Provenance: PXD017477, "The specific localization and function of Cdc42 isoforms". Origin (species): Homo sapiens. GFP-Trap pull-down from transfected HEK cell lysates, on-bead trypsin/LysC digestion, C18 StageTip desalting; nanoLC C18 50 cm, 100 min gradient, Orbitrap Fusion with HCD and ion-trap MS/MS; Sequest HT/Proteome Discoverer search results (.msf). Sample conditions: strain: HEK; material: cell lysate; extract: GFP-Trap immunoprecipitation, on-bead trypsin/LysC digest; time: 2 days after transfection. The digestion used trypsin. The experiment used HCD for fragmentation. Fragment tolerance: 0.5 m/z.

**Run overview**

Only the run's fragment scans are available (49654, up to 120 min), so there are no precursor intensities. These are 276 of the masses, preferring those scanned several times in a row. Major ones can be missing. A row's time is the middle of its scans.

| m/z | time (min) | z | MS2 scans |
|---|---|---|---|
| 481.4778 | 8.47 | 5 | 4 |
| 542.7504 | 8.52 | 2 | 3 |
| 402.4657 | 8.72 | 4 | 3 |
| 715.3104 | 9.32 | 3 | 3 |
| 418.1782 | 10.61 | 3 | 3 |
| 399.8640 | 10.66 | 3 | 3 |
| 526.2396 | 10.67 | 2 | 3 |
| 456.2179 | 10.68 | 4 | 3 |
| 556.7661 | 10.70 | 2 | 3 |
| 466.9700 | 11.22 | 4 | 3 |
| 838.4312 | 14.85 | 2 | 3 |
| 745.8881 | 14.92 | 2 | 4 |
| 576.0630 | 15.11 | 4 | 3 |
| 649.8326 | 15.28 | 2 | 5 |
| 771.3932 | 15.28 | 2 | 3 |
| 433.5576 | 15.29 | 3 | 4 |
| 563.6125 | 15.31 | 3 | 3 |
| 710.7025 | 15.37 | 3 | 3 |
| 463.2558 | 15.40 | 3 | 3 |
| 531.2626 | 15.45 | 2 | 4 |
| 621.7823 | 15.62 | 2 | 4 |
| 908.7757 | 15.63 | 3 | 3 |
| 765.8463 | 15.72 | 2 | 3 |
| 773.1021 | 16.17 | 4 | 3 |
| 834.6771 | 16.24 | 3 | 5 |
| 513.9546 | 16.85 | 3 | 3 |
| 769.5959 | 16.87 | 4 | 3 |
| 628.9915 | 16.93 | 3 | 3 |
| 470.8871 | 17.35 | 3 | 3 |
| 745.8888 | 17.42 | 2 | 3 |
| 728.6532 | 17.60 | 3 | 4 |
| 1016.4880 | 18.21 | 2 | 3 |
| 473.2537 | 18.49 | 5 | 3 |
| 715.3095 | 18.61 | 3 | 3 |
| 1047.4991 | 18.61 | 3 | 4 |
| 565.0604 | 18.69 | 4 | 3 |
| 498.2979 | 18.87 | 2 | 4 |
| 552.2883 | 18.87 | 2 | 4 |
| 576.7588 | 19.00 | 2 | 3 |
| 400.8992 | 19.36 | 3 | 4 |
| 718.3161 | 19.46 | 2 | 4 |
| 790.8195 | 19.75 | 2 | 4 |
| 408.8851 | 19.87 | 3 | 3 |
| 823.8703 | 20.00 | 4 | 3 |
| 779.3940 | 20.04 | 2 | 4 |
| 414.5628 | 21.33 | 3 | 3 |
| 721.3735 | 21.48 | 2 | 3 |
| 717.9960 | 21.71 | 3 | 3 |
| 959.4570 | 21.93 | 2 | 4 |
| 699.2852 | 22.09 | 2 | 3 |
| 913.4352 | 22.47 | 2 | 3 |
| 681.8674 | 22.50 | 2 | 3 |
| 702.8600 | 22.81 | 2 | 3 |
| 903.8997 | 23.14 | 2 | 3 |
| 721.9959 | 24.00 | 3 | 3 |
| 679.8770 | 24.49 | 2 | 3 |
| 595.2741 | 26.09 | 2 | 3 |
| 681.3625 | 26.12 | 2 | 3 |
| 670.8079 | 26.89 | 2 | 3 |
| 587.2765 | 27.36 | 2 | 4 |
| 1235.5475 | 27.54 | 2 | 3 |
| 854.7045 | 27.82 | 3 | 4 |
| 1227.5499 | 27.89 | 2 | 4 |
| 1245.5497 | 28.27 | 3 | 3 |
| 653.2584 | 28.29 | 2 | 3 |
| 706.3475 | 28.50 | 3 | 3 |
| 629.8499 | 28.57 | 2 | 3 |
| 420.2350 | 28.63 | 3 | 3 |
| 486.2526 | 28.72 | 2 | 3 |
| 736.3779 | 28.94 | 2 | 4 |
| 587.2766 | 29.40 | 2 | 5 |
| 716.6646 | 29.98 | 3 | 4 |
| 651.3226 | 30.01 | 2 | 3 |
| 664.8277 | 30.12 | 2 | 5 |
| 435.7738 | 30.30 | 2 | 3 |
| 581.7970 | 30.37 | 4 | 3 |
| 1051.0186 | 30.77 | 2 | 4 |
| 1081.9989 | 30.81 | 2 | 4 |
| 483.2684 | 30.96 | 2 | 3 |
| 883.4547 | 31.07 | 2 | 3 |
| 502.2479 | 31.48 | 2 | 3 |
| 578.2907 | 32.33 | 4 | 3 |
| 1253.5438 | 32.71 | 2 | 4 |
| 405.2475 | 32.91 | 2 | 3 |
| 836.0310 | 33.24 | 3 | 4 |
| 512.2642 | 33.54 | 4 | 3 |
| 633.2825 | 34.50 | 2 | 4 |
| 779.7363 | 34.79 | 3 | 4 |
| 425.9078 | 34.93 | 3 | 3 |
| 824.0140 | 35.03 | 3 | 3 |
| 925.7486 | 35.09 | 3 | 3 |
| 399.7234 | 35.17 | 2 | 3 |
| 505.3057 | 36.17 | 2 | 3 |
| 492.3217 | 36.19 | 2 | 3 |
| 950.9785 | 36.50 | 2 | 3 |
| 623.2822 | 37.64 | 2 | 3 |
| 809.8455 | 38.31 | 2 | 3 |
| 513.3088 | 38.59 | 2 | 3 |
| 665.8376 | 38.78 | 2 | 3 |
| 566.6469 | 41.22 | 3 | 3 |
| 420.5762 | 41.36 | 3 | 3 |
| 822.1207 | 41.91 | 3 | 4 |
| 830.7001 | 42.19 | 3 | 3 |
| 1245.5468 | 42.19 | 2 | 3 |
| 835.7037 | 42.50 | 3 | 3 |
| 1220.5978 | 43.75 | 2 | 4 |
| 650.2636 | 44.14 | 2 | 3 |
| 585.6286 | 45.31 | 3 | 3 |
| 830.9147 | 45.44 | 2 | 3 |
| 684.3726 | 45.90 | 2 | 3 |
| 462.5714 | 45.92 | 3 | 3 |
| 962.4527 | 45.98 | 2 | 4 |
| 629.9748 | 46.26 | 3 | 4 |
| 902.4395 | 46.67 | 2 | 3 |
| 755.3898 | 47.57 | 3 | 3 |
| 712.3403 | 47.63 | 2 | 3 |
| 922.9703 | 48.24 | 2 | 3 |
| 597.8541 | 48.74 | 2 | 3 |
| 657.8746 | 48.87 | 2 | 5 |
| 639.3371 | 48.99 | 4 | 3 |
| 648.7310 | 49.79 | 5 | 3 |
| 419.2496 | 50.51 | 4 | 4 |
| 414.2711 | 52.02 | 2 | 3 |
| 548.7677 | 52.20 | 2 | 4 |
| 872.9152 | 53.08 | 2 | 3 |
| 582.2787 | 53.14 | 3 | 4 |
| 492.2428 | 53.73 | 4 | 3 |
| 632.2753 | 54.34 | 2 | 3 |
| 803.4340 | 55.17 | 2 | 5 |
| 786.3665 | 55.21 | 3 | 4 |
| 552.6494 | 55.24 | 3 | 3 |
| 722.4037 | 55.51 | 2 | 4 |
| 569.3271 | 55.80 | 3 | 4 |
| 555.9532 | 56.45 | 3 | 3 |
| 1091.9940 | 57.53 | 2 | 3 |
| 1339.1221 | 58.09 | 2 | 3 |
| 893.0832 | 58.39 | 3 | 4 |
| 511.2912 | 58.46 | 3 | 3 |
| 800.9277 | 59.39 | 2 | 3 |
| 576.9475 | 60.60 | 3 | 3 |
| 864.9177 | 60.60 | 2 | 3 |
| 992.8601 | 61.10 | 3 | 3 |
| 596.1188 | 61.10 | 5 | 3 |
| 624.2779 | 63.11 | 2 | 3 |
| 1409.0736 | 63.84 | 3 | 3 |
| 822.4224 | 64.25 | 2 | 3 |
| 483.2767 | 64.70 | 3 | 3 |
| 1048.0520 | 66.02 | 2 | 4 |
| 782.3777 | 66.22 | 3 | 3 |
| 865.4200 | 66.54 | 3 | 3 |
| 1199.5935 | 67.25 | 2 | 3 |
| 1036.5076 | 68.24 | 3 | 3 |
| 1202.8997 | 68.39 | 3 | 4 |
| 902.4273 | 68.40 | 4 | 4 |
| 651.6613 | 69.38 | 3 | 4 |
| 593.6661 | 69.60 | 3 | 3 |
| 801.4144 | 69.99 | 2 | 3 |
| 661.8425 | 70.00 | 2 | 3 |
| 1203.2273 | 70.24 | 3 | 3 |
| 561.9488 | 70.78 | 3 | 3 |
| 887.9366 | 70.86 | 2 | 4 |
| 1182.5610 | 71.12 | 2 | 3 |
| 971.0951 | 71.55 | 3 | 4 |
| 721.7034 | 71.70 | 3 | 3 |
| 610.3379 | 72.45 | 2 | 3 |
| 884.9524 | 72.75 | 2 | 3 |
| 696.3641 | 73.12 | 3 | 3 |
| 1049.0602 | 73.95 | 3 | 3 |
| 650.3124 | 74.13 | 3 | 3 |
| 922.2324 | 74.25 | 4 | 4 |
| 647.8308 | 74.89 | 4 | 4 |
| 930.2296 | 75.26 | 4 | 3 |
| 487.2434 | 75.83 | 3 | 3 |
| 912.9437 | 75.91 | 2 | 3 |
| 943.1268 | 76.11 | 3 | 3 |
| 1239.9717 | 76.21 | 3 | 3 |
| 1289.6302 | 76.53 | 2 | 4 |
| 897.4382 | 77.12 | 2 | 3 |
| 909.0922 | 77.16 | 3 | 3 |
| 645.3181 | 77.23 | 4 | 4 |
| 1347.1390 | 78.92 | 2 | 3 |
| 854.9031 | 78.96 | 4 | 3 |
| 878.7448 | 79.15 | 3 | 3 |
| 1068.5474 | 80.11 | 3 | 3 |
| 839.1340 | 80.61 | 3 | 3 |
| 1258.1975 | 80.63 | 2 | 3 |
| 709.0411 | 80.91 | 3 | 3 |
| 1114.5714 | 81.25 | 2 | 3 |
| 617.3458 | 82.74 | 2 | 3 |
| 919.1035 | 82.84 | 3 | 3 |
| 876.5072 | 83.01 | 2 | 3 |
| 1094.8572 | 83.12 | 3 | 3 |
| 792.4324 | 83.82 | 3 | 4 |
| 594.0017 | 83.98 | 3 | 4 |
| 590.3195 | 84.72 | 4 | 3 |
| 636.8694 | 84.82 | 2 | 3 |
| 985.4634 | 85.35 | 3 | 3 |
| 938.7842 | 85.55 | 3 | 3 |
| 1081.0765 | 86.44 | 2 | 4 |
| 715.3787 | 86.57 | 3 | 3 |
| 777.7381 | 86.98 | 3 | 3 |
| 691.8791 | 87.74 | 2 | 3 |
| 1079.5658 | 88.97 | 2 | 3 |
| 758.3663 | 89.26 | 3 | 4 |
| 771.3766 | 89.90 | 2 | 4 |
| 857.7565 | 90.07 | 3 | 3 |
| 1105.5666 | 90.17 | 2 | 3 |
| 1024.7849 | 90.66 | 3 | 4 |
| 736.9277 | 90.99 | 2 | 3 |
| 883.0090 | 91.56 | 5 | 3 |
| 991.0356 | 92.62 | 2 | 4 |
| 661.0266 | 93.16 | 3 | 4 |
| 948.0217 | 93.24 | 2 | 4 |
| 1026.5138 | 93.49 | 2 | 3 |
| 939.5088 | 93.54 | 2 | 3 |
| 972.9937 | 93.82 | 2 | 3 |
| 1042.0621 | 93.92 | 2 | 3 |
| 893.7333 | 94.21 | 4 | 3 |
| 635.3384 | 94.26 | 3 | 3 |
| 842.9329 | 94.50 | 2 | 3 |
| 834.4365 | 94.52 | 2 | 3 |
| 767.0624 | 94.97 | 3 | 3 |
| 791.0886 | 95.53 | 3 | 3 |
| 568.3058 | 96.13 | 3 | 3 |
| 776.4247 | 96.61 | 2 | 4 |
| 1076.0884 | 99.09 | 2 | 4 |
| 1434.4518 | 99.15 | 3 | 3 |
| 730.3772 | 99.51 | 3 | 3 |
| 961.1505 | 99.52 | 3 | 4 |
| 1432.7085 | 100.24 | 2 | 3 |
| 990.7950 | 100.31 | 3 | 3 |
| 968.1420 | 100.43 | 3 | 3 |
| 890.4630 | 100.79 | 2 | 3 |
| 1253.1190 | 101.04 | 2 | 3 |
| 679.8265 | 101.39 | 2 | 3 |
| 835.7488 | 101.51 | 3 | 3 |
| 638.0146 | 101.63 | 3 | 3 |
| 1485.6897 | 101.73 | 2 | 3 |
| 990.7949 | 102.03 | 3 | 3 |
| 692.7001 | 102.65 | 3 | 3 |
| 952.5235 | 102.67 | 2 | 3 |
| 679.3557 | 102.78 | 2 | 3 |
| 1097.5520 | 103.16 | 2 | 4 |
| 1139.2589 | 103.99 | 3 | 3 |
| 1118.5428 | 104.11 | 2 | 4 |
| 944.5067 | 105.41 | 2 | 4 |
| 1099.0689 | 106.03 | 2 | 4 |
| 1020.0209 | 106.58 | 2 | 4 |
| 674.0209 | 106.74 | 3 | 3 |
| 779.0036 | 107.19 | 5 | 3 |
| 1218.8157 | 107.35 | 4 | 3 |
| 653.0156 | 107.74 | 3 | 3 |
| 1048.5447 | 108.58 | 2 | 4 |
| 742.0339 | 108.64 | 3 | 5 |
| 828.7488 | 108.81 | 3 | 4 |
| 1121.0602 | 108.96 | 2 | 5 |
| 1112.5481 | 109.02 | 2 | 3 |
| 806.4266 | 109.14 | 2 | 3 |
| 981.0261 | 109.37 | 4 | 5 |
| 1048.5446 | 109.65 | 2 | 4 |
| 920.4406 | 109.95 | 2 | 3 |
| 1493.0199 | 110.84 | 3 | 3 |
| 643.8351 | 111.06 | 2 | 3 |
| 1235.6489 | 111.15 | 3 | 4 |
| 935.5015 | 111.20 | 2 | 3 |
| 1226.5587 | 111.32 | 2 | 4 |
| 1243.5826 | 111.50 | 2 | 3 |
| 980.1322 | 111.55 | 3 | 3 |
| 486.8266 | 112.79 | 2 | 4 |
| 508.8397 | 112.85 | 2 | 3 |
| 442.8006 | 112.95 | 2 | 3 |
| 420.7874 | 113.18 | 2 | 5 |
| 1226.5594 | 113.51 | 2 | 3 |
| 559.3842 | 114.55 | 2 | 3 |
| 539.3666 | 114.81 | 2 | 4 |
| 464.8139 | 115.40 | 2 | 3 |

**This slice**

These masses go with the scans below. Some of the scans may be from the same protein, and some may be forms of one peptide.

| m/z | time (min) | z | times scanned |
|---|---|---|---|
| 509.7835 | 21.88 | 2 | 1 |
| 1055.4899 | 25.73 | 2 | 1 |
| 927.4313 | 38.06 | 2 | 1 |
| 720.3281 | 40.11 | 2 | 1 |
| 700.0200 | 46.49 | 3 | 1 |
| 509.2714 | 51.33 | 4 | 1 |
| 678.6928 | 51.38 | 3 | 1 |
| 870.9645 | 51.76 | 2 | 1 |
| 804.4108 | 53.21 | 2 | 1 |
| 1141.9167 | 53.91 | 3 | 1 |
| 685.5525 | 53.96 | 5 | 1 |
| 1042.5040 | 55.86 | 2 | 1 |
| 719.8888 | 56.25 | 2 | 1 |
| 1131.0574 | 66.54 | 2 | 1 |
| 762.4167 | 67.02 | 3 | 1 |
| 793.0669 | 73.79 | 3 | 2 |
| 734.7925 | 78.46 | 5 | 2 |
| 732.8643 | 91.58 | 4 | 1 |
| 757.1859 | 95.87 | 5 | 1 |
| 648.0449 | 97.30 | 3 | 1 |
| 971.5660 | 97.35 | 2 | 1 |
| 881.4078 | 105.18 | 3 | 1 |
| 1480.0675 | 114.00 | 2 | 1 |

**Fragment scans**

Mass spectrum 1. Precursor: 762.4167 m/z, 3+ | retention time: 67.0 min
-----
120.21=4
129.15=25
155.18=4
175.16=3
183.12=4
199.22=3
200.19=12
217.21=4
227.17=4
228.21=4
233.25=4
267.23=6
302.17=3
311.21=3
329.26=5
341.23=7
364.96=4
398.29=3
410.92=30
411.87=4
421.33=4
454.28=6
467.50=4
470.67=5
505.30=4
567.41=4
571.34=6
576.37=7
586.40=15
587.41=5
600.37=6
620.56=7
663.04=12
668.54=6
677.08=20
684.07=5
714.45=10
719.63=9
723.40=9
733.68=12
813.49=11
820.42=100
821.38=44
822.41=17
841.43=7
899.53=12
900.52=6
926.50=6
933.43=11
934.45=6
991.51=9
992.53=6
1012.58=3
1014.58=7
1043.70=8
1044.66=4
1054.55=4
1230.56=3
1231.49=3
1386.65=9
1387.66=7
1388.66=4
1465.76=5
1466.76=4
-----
Peptide: AKEEITKVPENLLPFAVQCR
Conf.: 90%
Matched peaks:
ion	m/z
y1	175.16
y4	505.30
y5	576.37
y6	723.40
y7	820.42
y7^2	410.92
y8	933.43
y12	1386.65
y18^2	1043.70
b2	200.19
b3	329.26
b5	571.34
b8	899.53
b11^2	620.56
b12^2	677.08
b13	1465.76
b13^2	733.68
b2-NH3	183.12
b3-H2O	311.21
imm. F	120.21
y7 iso1	821.38
b8 iso1	900.52
y8 iso1	934.45
y12 iso1	1387.66
b13 iso1	1466.76

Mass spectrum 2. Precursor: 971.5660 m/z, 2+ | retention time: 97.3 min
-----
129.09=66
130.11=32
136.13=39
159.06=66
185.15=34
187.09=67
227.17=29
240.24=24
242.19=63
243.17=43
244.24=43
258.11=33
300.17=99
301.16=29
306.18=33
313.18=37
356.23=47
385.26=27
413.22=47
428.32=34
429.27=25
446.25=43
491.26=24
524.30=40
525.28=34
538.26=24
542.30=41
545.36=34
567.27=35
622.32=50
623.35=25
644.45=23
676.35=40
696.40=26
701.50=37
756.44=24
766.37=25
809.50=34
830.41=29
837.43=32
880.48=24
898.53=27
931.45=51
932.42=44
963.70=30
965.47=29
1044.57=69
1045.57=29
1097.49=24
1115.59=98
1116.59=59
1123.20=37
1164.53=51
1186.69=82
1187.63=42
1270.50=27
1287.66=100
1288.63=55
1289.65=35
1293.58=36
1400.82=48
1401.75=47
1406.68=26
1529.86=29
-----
Peptide: SVLLELTAALTEGVVNGKK
Conf.: 99%
Matched peaks:
ion	m/z
y4	446.25
y5	545.36
y6	644.45
y7	701.50
y8	830.41
y9	931.45
y10	1044.57
y11	1115.59
y12	1186.69
y13	1287.66
y14	1400.82
y15	1529.86
b2	187.09
b3	300.17
b4	413.22
b5	542.30
b7	756.44
b9	898.53
y1-H2O	129.09
y4-H2O	428.32
b5-H2O	524.30
b8-H2O	809.50
b9-H2O	880.48
a2	159.06
a4	385.26
y10 iso1	1045.57
y11 iso1	1116.59
y12 iso1	1187.63
y13 iso1	1288.63
y14 iso1	1401.75

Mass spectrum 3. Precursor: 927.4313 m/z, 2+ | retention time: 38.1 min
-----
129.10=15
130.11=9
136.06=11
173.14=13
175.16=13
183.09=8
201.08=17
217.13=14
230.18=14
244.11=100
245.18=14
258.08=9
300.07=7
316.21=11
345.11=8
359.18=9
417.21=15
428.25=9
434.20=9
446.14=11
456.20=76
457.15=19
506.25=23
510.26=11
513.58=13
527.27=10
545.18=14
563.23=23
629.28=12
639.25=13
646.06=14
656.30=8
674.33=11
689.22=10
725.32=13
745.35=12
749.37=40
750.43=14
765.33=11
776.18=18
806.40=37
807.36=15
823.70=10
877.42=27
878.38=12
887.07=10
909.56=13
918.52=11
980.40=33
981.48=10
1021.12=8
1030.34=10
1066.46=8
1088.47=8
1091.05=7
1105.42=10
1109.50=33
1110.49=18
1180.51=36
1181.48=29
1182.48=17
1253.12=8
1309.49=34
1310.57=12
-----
Peptide: VTDTQEAECAGPPVPDPK
Conf.: 90%
Matched peaks:
ion	m/z
y2	244.11
y3	359.18
y4	456.20
y7	749.37
y8	806.40
y9	877.42
y10	980.40
y11	1109.50
y12	1180.51
y13	1309.49
b2	201.08
b3	316.21
b4	417.21
b5	545.18
b6	674.33
b7	745.35
b11	1105.42
y1-H2O	129.10
b2-H2O	183.09
b5-H2O	527.27
b6-H2O	656.30
b10-H2O	1030.34
b11-NH3	1088.47
a2	173.14
precursor-H2O^2	918.52
y4 iso1	457.15
y7 iso1	750.43
y8 iso1	807.36
y9 iso1	878.38
y10 iso1	981.48
y11 iso1	1110.49
y12 iso1	1181.48
y13 iso1	1310.57

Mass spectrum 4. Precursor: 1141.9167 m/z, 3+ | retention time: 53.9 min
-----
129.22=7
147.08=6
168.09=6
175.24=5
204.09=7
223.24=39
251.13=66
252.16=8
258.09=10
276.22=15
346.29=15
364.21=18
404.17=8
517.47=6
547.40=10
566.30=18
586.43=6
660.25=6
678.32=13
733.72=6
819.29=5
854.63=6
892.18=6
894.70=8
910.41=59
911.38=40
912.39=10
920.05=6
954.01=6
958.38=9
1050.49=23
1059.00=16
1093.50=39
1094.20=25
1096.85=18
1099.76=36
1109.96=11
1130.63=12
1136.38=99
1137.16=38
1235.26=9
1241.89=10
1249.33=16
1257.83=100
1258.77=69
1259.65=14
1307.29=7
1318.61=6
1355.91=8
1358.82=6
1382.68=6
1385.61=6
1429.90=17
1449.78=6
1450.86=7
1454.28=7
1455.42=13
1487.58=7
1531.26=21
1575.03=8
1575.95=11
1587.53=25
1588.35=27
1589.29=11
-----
Peptide: HLLSDQTDPFNRSPLTMDQIRPNTELKEK
Conf.: 90%
Matched peaks:
ion	m/z
y1	147.08
y2	276.22
y3	404.17
y4	517.47
y8	958.38
y11	1355.91
y11^2	678.32
y21^2	1257.83
y24^2	1429.90
y27^2	1587.53
b2	251.13
b3	364.21
b5	566.30
b8	910.41
b25^2	1454.28
b27^2	1575.03
b27^3	1050.49
b28^3	1093.50
y1-H2O	129.22
y2-H2O	258.09
b3-H2O	346.29
a2	223.24
b8 iso1	911.38

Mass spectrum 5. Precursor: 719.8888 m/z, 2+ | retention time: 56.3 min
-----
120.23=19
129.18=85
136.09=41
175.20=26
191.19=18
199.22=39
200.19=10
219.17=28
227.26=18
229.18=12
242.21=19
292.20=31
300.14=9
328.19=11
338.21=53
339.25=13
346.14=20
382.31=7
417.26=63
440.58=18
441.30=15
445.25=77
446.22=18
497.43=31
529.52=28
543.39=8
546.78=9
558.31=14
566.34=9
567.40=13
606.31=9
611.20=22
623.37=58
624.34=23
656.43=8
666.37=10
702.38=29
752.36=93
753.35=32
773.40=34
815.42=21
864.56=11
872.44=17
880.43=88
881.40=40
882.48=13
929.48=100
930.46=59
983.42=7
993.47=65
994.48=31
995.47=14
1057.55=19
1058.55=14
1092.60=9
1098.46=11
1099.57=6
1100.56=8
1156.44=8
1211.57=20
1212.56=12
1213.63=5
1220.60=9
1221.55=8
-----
Peptide: AFYKGVAPLWMR
Conf.: 99%
Matched peaks:
ion	m/z
y1	175.20
y5	702.38
y6	773.40
y7	872.44
y8	929.48
y9	1057.55
y9^2	529.52
y10	1220.60
b2	219.17
b3	382.31
b6	666.37
a2	191.19
b5 or b10^2	567.40
imm. F	120.23
imm. Y	136.09
y8 iso1	930.46
y9 iso1	1058.55
y10 iso1	1221.55

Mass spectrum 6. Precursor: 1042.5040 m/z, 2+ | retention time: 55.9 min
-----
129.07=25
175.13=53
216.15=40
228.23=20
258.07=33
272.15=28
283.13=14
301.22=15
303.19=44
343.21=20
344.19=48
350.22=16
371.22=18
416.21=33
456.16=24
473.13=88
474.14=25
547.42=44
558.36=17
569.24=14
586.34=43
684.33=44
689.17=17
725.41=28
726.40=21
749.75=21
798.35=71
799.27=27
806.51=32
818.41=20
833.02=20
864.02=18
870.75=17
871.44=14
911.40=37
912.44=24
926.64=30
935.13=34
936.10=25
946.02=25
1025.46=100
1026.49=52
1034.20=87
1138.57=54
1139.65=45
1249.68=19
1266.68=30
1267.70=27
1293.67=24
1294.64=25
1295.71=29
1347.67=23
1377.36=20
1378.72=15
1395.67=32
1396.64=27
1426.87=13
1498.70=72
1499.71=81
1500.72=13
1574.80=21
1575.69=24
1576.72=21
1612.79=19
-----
Peptide: SQQEICEQLNINHMIQR
Conf.: 90%
Matched peaks:
ion	m/z
y1	175.13
y2	303.19
y3	416.21
y4	547.42
y5	684.33
y6	798.35
y7	911.40
y8	1025.46
y9	1138.57
y10	1266.68
y11	1395.67
y12	1498.70
y12^2	749.75
y13^2	806.51
y15^2	935.13
b2	216.15
b3	344.19
b4	473.13
b5	586.34
b6	689.17
b7	818.41
y10-NH3	1249.68
y11-NH3	1378.72
b4-NH3	456.16
b5-NH3	569.24
a5	558.36
b4 iso1	474.14
y6 iso1	799.27
y7 iso1	912.44
y8 iso1	1026.49
y9 iso1	1139.65
y10 iso1	1267.70
y11 iso1	1396.64
y12 iso1	1499.71

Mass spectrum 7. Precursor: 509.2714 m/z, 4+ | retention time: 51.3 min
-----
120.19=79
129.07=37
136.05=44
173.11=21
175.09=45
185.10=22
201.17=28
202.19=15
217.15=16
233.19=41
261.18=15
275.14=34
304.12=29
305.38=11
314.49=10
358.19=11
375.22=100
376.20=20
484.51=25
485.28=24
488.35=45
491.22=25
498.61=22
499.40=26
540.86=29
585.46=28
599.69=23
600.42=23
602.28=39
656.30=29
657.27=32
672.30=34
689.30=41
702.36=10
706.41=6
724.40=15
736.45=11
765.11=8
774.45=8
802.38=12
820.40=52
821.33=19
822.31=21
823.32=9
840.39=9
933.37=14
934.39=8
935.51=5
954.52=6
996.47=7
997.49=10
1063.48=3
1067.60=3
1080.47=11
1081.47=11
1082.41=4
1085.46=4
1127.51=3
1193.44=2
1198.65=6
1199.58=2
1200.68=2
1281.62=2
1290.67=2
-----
Peptide: KINKPGNMIMAFSNLAER
Conf.: 99%
Matched peaks:
ion	m/z
y1	175.09
y2	304.12
y3	375.22
y4	488.35
y5	602.28
y6	689.30
y15^2	840.39
b9	996.47
b9^2	498.61
b10	1127.51
b11	1198.65
b11^2	599.69
y3-NH3	358.19
y6-NH3	672.30
b14-H2O^2	765.11
a7	724.40
imm. F	120.19
y3 iso1	376.20
b11 iso1	1199.58

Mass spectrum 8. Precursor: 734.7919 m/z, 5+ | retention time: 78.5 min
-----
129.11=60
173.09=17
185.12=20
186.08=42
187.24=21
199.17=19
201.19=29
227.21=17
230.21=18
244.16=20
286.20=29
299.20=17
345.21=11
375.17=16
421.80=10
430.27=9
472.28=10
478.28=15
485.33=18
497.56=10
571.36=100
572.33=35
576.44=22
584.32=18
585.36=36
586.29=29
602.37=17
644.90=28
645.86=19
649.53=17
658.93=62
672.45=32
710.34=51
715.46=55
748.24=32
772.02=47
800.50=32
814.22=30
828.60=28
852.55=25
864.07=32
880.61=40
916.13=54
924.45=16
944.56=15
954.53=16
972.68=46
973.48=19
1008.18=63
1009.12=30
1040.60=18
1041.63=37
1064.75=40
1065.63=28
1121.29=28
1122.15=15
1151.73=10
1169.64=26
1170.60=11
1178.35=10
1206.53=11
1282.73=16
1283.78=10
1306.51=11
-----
Peptide: ISMDHPHHTLFIILALANANRDEFLTKPEVAR
Conf.: 90%
Matched peaks:
ion	m/z
y3	345.21
y5	571.36
y5^2	286.20
y7	800.50
y15^2	880.61
y16^2	916.13
y17^2	972.68
y18^2	1008.18
y18^3	672.45
y19^2	1064.75
y19^3	710.34
y20^2	1121.29
y20^3	748.24
b2	201.19
b5	584.32
b8^2	478.28
b10	1169.64
b10^2	585.36
b11^2	658.93
b12^2	715.46
b13^2	772.02
b15^2	864.07
a2 or y3^2	173.09
b14^2 or y22-H2O^3	828.60
y5 iso1	572.33
b10 iso1	1170.60

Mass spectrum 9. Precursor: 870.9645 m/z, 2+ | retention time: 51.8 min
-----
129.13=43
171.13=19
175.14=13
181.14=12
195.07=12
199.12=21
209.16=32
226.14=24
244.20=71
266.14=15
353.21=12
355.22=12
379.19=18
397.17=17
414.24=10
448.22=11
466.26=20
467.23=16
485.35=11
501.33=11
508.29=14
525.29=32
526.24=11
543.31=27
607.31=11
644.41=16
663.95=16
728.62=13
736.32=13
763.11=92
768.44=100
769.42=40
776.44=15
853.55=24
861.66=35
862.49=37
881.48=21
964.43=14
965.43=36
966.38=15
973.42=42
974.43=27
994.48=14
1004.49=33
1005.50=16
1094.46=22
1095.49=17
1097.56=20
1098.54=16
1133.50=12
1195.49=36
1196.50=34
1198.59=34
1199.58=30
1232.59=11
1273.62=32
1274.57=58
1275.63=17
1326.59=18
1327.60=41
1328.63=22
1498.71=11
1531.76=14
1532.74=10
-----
Peptide: GLDKETCLIPAVQEPK
Conf.: 90%
Matched peaks:
ion	m/z
y2	244.20
y4	501.33
y7	768.44
y8	881.48
y9	994.48
y10	1097.56
y11	1198.59
y12	1327.60
y13^2	728.62
b2	171.13
b4	414.24
b5	543.31
b6	644.41
b9	973.42
y1-H2O	129.13
y2-H2O	226.14
y3-H2O	355.22
b4-NH3	397.17
b5-H2O	525.29
precursor-H2O^2	861.66
y7 iso1	769.42
b9 iso1	974.43
y10 iso1	1098.54
y11 iso1	1199.58
y12 iso1	1328.63

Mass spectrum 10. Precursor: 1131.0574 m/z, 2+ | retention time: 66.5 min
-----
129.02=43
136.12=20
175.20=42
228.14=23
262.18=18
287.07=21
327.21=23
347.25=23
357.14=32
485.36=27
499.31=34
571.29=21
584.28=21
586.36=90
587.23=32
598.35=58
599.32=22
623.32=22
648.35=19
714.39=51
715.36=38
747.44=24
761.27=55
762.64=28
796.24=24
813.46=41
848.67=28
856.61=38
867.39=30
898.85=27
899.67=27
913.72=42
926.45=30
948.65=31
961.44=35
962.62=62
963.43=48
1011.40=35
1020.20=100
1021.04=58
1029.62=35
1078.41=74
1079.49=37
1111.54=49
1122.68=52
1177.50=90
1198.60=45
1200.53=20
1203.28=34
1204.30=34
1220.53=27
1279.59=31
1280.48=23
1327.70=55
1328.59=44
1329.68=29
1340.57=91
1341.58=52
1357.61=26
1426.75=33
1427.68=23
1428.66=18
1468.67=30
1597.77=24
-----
Peptide: RTQIVYSDDVYKENLVDGF
Conf.: 99%
Matched peaks:
ion	m/z
b4	499.31
b5	598.35
b6	761.27
b9	1078.41
b10	1177.50
b11	1340.57
b12	1468.67
b13	1597.77
b16^2	962.62
a1	129.02
imm. Y	136.12
b5 iso1	599.32
b9 iso1	1079.49
b11 iso1	1341.58

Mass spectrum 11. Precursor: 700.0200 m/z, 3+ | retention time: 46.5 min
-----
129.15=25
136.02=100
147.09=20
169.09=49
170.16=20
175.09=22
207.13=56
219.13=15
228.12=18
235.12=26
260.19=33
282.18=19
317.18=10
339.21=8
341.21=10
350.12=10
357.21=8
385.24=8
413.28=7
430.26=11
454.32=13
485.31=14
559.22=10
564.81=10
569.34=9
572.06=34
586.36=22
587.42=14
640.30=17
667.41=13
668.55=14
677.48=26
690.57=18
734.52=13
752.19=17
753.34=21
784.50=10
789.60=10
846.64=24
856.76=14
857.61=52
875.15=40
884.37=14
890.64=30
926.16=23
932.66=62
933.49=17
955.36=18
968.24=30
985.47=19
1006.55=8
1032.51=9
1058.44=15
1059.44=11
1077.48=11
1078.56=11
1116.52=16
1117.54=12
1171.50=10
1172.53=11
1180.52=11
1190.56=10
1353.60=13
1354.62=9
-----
Peptide: YADGPQLYITEQTRSDIK
Conf.: 99%
Matched peaks:
ion	m/z
y1	147.09
y2	260.19
y9	1077.48
y10	1190.56
y11	1353.60
y11^2	677.48
y14^2	846.64
y14^3	564.81
y15^2	875.15
y16^2	932.66
b2	235.12
b3	350.12
b12^2	690.57
y1-H2O	129.15
y3-H2O	357.21
a2	207.13
imm. Y	136.02
y11 iso1	1354.62

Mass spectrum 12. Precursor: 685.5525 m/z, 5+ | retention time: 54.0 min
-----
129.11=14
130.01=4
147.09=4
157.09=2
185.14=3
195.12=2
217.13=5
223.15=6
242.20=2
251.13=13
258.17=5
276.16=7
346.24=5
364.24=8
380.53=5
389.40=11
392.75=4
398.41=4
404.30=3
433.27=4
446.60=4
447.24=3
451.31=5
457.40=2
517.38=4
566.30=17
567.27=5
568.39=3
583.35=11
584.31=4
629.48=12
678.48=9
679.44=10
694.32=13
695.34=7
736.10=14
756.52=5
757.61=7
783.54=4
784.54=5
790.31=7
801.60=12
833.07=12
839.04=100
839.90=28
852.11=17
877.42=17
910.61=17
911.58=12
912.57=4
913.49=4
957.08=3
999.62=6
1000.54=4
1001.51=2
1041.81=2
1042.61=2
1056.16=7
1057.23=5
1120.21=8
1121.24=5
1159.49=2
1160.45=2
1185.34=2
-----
The same neutral mass as scan 4, at another charge and at about the same time. The peaks in common include scan 4's b2, b3, b5, y1, y2, y3, y4 and y11^2.
Peptide: HLLSDQTDPFNRSPLTMDQIRPNTELKEK
Conf.: 99%
Matched peaks:
ion	m/z
y1	147.09
y2	276.16
y3	404.30
y4	517.38
y11^2	678.48
y12^2	736.10
y13^2	801.60
y14^2	852.11
y16^2	957.08
y21^3	839.04
y22^3	877.42
b2	251.13
b3	364.24
b4	451.31
b5	566.30
b6	694.32
b13^2	756.52
y1-H2O	129.11
y2-H2O	258.17
b3-H2O	346.24
b4-H2O	433.27
b7-H2O^2	389.40
a2	223.15
y21-H2O^3 or y21-NH3^3	833.07
b5 iso1	567.27
b6 iso1	695.34

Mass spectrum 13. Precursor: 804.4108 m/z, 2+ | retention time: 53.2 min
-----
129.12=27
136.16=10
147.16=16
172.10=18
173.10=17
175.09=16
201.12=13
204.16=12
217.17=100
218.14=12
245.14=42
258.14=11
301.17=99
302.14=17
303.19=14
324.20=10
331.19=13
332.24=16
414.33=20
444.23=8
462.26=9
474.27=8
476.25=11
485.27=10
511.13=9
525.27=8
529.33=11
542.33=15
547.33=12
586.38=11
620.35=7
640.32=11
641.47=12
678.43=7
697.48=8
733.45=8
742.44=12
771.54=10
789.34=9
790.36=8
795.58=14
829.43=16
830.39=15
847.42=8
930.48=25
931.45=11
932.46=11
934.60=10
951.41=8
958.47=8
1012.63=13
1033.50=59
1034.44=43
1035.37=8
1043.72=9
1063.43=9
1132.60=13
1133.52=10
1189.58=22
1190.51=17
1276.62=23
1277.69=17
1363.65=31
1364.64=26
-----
Peptide: MLSSGVCTSTVQLPGK
Conf.: 90%
Matched peaks:
ion	m/z
y1	147.16
y2	204.16
y3	301.17
y4	414.33
y5	542.33
y6	641.47
y7	742.44
y8	829.43
y9	930.48
y10	1033.50
y11	1132.60
y12	1189.58
y13	1276.62
y14	1363.65
b2	245.14
b3	332.24
b5	476.25
b7	678.43
y1-H2O	129.12
y5-NH3	525.27
a2	217.17
a6	547.33
precursor-H2O^2	795.58
y9 iso1	931.45
y10 iso1	1034.44
y11 iso1	1133.52
y12 iso1	1190.51
y13 iso1	1277.69
y14 iso1	1364.64

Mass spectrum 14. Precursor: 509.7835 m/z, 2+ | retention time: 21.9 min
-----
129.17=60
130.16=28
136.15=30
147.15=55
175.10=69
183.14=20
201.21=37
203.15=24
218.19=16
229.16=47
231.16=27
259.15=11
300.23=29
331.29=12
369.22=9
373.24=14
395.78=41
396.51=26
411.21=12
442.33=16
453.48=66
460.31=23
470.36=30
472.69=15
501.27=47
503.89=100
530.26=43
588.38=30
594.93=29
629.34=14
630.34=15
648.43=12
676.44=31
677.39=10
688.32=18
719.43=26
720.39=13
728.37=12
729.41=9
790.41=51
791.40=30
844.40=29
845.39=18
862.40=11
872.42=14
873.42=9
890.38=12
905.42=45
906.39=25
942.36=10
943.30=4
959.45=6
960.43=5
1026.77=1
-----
Peptide: LDAMKELAK
Conf.: 99%
Matched peaks:
ion	m/z
y1	147.15
y2	218.19
y3	331.29
y4	460.31
y5	588.38
y6	719.43
y7	790.41
y7^2	395.78
y8	905.42
y8^2	453.48
b2	229.16
b3	300.23
b6	688.32
b8	872.42
y1-H2O	129.17
y4-H2O	442.33
a2	201.21
precursor-H2O^2	501.27
y6 iso1	720.39
y7 iso1	791.40
b8 iso1	873.42
y8 iso1	906.39

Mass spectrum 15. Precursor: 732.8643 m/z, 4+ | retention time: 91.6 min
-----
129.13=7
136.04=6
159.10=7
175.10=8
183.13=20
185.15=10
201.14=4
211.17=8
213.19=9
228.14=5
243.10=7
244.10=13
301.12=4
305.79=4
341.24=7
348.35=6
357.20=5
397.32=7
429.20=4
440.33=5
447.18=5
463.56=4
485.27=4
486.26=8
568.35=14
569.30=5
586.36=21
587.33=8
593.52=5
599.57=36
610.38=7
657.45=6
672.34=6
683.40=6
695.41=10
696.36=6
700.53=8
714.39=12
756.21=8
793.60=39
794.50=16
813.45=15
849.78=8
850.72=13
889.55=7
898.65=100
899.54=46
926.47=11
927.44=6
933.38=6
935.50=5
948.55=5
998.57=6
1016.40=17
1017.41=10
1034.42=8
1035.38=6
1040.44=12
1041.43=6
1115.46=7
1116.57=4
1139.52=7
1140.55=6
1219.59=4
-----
Peptide: SGVLEWCTGTVPIGEFLVNNEDGAHKR
Conf.: 90%
Matched peaks:
ion	m/z
y1	175.10
y3	440.33
y5	568.35
y6	683.40
y8	926.47
y9	1040.44
y10	1139.52
y14^2	793.60
y16^2	898.65
y16^3	599.57
y18^2	998.57
b3	244.10
b4	357.20
b5	486.26
b6	672.34
b9	933.38
b10	1034.42
b10-H2O	1016.40
b11-H2O	1115.46
imm. W	159.10
y5 iso1	569.30
y8 iso1	927.44
b10-H2O iso1	1017.41
y9 iso1	1041.43
b11-H2O iso1	1116.57
y10 iso1	1140.55

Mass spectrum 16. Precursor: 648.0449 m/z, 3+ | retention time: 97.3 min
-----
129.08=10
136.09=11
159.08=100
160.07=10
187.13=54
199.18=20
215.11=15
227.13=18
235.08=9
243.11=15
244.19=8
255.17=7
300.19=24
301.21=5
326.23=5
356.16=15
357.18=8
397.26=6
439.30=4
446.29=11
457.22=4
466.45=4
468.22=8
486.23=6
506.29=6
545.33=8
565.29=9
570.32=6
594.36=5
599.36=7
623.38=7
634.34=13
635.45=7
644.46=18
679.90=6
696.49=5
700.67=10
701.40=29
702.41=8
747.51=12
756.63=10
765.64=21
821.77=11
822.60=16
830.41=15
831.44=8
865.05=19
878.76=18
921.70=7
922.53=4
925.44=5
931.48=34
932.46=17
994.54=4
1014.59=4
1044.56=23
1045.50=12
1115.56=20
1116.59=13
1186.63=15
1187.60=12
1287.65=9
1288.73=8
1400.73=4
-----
Same neutral mass as scan 2, at another charge and at about the same time. Recurring here: scan 2's y7, y8, y9, y10, y11, y12, y13 and y14.
Peptide: SVLLELTAALTEGVVNGKK
Conf.: 99%
Matched peaks:
ion	m/z
y4	446.29
y5	545.33
y7	701.40
y8	830.41
y9	931.48
y9^2	466.45
y10	1044.56
y11	1115.56
y12	1186.63
y13	1287.65
y14	1400.73
y15^2	765.64
y16^2	821.77
y17^2	878.76
b2	187.13
b3	300.19
b10^2	506.29
y1-H2O	129.08
y9-H2O^2	457.22
a2	159.08
y6 or y13^2	644.46
y7 iso1	702.41
y8 iso1	831.44
y9 iso1	932.46
y10 iso1	1045.50
y11 iso1	1116.59
y12 iso1	1187.60
y13 iso1	1288.73

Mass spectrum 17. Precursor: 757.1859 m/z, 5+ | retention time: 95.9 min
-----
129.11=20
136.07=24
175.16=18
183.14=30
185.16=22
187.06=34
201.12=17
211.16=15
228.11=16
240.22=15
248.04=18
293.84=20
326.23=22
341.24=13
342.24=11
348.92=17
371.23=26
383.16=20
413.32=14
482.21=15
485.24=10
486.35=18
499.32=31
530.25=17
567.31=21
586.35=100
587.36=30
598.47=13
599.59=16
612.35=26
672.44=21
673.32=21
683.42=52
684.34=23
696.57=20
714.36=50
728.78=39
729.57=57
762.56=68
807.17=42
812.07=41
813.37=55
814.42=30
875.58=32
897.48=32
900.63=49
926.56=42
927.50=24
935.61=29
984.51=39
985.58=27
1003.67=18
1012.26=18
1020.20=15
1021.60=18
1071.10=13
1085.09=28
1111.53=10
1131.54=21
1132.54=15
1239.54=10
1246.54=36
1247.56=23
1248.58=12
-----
Peptide: MAINHTGEKEVLEAVGSCLGEVGPIDFSTIAIQHSK picked at isotope +1
Conf.: 90%
Matched peaks:
ion	m/z
y3	371.23
y4	499.32
y5	612.35
y6	683.42
y8	897.48
y9	984.51
y10	1131.54
y11	1246.54
y15^2	807.17
y19^3	672.44
b5	567.31
b10	1111.53
b14^2	762.56
b15^2	812.07
b18^2	935.61
b21^2	1085.09
y1-H2O	129.11
y4-NH3	482.21
y21-H2O^2	1071.10
b2-H2O	185.16
b18-H2O^2	926.56
a2	175.16
y6 iso1	684.34
y9 iso1	985.58
y10 iso1	1132.54
y11 iso1	1247.56

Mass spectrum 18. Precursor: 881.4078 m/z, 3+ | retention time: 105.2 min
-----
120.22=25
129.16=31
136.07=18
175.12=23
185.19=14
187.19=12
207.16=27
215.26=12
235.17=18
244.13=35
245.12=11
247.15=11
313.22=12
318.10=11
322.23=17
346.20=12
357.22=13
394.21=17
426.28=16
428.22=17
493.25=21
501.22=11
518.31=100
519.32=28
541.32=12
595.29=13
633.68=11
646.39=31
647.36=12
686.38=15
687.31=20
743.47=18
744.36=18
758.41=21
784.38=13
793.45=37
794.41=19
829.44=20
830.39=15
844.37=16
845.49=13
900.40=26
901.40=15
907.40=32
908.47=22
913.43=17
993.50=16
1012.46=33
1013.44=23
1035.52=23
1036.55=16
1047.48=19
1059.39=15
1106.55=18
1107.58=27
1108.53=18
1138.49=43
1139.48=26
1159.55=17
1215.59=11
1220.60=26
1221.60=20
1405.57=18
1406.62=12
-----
Peptide: SFEEKYEVFMDVCQNFQPVFR
Conf.: 90%
Matched peaks:
ion	m/z
y1	175.12
y2	322.23
y4	518.31
y5	646.39
y6	793.45
y7	907.40
y8	1035.52
y9	1138.49
b2	235.17
b4	493.25
b6	784.38
b7	913.43
b8	1012.46
b9	1159.55
b11	1405.57
y10-NH3	1220.60
b3-H2O	346.20
a2	207.16
imm. F	120.22
imm. Y	136.07
y4 iso1	519.32
y5 iso1	647.36
y6 iso1	794.41
y7 iso1	908.47
b8 iso1	1013.44
y8 iso1	1036.55
y9 iso1	1139.48
y10-NH3 iso1	1221.60
b11 iso1	1406.62

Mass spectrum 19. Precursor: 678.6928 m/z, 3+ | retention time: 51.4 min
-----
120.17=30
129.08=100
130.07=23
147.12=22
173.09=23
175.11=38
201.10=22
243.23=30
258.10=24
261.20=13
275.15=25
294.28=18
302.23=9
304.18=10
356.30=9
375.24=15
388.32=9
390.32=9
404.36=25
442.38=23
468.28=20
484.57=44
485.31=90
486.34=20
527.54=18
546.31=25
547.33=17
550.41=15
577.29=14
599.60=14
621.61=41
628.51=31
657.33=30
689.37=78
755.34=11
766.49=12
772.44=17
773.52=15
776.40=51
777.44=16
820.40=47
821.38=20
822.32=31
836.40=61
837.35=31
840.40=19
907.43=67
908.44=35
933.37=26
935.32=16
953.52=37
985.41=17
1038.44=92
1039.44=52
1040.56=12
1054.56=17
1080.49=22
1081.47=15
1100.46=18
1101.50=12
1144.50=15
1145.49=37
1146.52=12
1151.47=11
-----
The same neutral mass as scan 7, in a different charge state and at about the same time. The peaks in common include that scan's y1, y2, y3, y6 and y15^2.
Peptide: KINKPGNMIMAFSNLAER
Conf.: 99%
Matched peaks:
ion	m/z
y1	175.11
y2	304.18
y3	375.24
y6	689.37
y7	836.40
y8	907.43
y9	1038.44
y10	1151.47
y15^2	840.40
y17^2	953.52
b3	356.30
b8^2	442.38
imm. F	120.17
y7 iso1	837.35
y8 iso1	908.44
y9 iso1	1039.44

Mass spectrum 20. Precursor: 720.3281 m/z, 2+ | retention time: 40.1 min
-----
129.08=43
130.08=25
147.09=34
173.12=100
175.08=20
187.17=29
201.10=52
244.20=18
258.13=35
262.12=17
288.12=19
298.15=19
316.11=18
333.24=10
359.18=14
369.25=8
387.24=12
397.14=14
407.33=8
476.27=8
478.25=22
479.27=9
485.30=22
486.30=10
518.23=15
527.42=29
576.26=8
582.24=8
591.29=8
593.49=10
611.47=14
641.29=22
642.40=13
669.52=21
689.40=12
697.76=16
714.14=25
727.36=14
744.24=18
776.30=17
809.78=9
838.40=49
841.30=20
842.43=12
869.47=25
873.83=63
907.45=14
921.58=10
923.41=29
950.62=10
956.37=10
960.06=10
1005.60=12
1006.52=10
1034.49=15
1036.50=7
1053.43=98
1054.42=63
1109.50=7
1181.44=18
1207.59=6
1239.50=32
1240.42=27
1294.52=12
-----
Peptide: SIGEPDSLYGCGGGK
Conf.: 90%
Matched peaks:
ion	m/z
y1	147.09
y6	478.25
y7	641.29
y9	841.30
y10	956.37
y11	1053.43
y11^2	527.42
y13	1239.50
b2	201.10
b3	258.13
b4	387.24
y1-H2O	129.08
y11-NH3	1036.50
b4-H2O	369.25
a2	173.12
a4	359.18
y6 iso1	479.27
y9 iso1	842.43
y11 iso1	1054.42
y13 iso1	1240.42

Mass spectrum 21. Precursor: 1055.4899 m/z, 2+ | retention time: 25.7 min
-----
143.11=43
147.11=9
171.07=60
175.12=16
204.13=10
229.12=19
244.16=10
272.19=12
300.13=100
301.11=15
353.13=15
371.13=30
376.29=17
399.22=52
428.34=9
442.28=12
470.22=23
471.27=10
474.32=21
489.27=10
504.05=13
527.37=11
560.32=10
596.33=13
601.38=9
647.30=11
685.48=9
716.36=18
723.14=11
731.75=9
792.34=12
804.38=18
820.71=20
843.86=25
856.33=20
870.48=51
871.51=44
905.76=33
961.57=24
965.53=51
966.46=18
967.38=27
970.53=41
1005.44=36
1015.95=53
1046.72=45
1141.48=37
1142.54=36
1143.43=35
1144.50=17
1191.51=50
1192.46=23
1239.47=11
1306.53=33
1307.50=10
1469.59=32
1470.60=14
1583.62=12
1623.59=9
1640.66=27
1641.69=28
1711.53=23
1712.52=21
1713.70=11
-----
Peptide: AVEVAGNYDGESSDELRNGK
Conf.: 99%
Matched peaks:
ion	m/z
y1	147.11
y2	204.13
y4	474.32
y6	716.36
y9	1005.44
y11	1191.51
y11^2	596.33
y12	1306.53
y13	1469.59
y14	1583.62
y14^2	792.34
y15	1640.66
y15^2	820.71
y16^2	856.33
y17^2	905.76
y18^2	970.53
b2	171.07
b3	300.13
b4	399.22
b5	470.22
b6	527.37
b8	804.38
y15-NH3	1623.59
y18-H2O^2	961.57
a2	143.11
a3	272.19
a5	442.28
precursor-H2O^2	1046.72
y12 iso1	1307.50
y13 iso1	1470.60
y15 iso1	1641.69

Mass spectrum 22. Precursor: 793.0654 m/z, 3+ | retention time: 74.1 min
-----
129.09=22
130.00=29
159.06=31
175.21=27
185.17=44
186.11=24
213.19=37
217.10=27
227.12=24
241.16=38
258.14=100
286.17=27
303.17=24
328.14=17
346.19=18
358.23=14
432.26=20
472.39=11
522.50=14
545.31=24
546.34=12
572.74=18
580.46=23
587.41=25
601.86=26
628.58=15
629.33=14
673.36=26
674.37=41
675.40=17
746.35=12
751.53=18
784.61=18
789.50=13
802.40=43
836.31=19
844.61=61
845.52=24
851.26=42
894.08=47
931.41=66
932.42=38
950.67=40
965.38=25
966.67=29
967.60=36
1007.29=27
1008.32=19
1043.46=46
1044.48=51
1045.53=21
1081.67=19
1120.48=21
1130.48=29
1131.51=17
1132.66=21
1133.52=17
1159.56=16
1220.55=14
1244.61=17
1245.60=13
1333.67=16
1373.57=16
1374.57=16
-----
Peptide: ICEVYSRNPASLLEEQIEGAR
Conf.: 90%
Matched peaks:
ion	m/z
y1	175.21
y3	303.17
y4	432.26
y5	545.31
y6	673.36
y7	802.40
y8	931.41
y9	1044.48
y11	1244.61
y20^2	1132.66
b2	217.10
b3	346.19
b7	851.26
b8	965.38
b11	1220.55
b12	1333.67
y3-NH3	286.17
b3-H2O	328.14
b11-H2O^2	601.86
y5 iso1	546.34
y8 iso1	932.42
y9 iso1	1045.53
y11 iso1	1245.60

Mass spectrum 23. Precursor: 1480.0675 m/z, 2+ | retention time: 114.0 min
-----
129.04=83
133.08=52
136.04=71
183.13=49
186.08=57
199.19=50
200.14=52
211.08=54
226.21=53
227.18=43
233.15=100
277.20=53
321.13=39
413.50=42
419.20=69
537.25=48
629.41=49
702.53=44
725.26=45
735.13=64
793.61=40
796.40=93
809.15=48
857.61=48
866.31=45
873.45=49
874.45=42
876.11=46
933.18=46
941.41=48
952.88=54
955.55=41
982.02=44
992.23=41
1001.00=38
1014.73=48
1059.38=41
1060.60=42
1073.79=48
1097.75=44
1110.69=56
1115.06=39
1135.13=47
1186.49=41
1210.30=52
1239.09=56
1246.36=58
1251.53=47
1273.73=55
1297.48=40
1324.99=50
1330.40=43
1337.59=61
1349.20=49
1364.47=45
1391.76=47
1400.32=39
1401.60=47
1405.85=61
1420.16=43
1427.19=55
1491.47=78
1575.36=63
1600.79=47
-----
Peptide: no confident match

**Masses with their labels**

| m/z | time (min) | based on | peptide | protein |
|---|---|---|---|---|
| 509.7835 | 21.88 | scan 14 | LDAMKELAK | ELMO2 |
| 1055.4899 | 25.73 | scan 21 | AVEVAGNYDGESSDELRNGK | ATM |
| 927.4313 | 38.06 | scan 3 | VTDTQEAECAGPPVPDPK | TTC1 |
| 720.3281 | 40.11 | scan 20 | SIGEPDSLYGCGGGK | ATM |
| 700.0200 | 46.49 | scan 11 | YADGPQLYITEQTRSDIK | ELMO2 |
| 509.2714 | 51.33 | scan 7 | KINKPGNMIMAFSNLAER | UBE4A |
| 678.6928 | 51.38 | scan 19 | KINKPGNMIMAFSNLAER | UBE4A |
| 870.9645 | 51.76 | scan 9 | GLDKETCLIPAVQEPK | UBE4A |
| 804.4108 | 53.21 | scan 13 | MLSSGVCTSTVQLPGK | RDH11 |
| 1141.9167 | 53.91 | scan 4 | HLLSDQTDPFNRSPLTMDQIRPNTELKEK | UBE4A |
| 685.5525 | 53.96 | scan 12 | HLLSDQTDPFNRSPLTMDQIRPNTELKEK | UBE4A |
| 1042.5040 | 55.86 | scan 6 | SQQEICEQLNINHMIQR | UBE4A |
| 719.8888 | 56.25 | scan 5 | AFYKGVAPLWMR | SLC25A3 |
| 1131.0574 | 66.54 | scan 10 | RTQIVYSDDVYKENLVDGF | NELFE |
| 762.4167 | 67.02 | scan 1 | AKEEITKVPENLLPFAVQCR | UBE4A |
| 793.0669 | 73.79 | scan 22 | ICEVYSRNPASLLEEQIEGAR | ARHGEF11 |
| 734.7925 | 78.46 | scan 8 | ISMDHPHHTLFIILALANANRDEFLTKPEVAR | ATM |
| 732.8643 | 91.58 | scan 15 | SGVLEWCTGTVPIGEFLVNNEDGAHKR | ATM |
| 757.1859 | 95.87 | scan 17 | MAINHTGEKEVLEAVGSCLGEVGPIDFSTIAIQHSK picked at isotope +1 | ATM |
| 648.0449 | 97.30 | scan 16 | SVLLELTAALTEGVVNGKK | ERAL1 |
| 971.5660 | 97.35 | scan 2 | SVLLELTAALTEGVVNGKK | ERAL1 |
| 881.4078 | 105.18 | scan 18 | SFEEKYEVFMDVCQNFQPVFR | ATM |
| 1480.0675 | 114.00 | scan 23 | unknown | - |

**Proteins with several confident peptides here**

- Scans 1, 4, 6, 7, 9, 12 and 19: 5 peptides of Ubiquitin conjugation factor E4 A (UBE4A, Q14139). These scans cover residues 74-90, 184-203, 484-499, 953-970 and 1022-1050 of its 1066 residues.
- Scans 8, 15, 17, 18, 20 and 21: 6 peptides of Serine-protein kinase ATM (ATM, Q13315). These scans cover residues 1657-1692, 2011-2025, 2364-2383, 2548-2579, 2764-2790 and 2812-2832 of its 3056 residues.
- Scans 11 and 14: 2 peptides of Engulfment and cell motility protein 2 (ELMO2, Q96JJ3). These scans cover residues 53-70 and 101-109 of its 720 residues.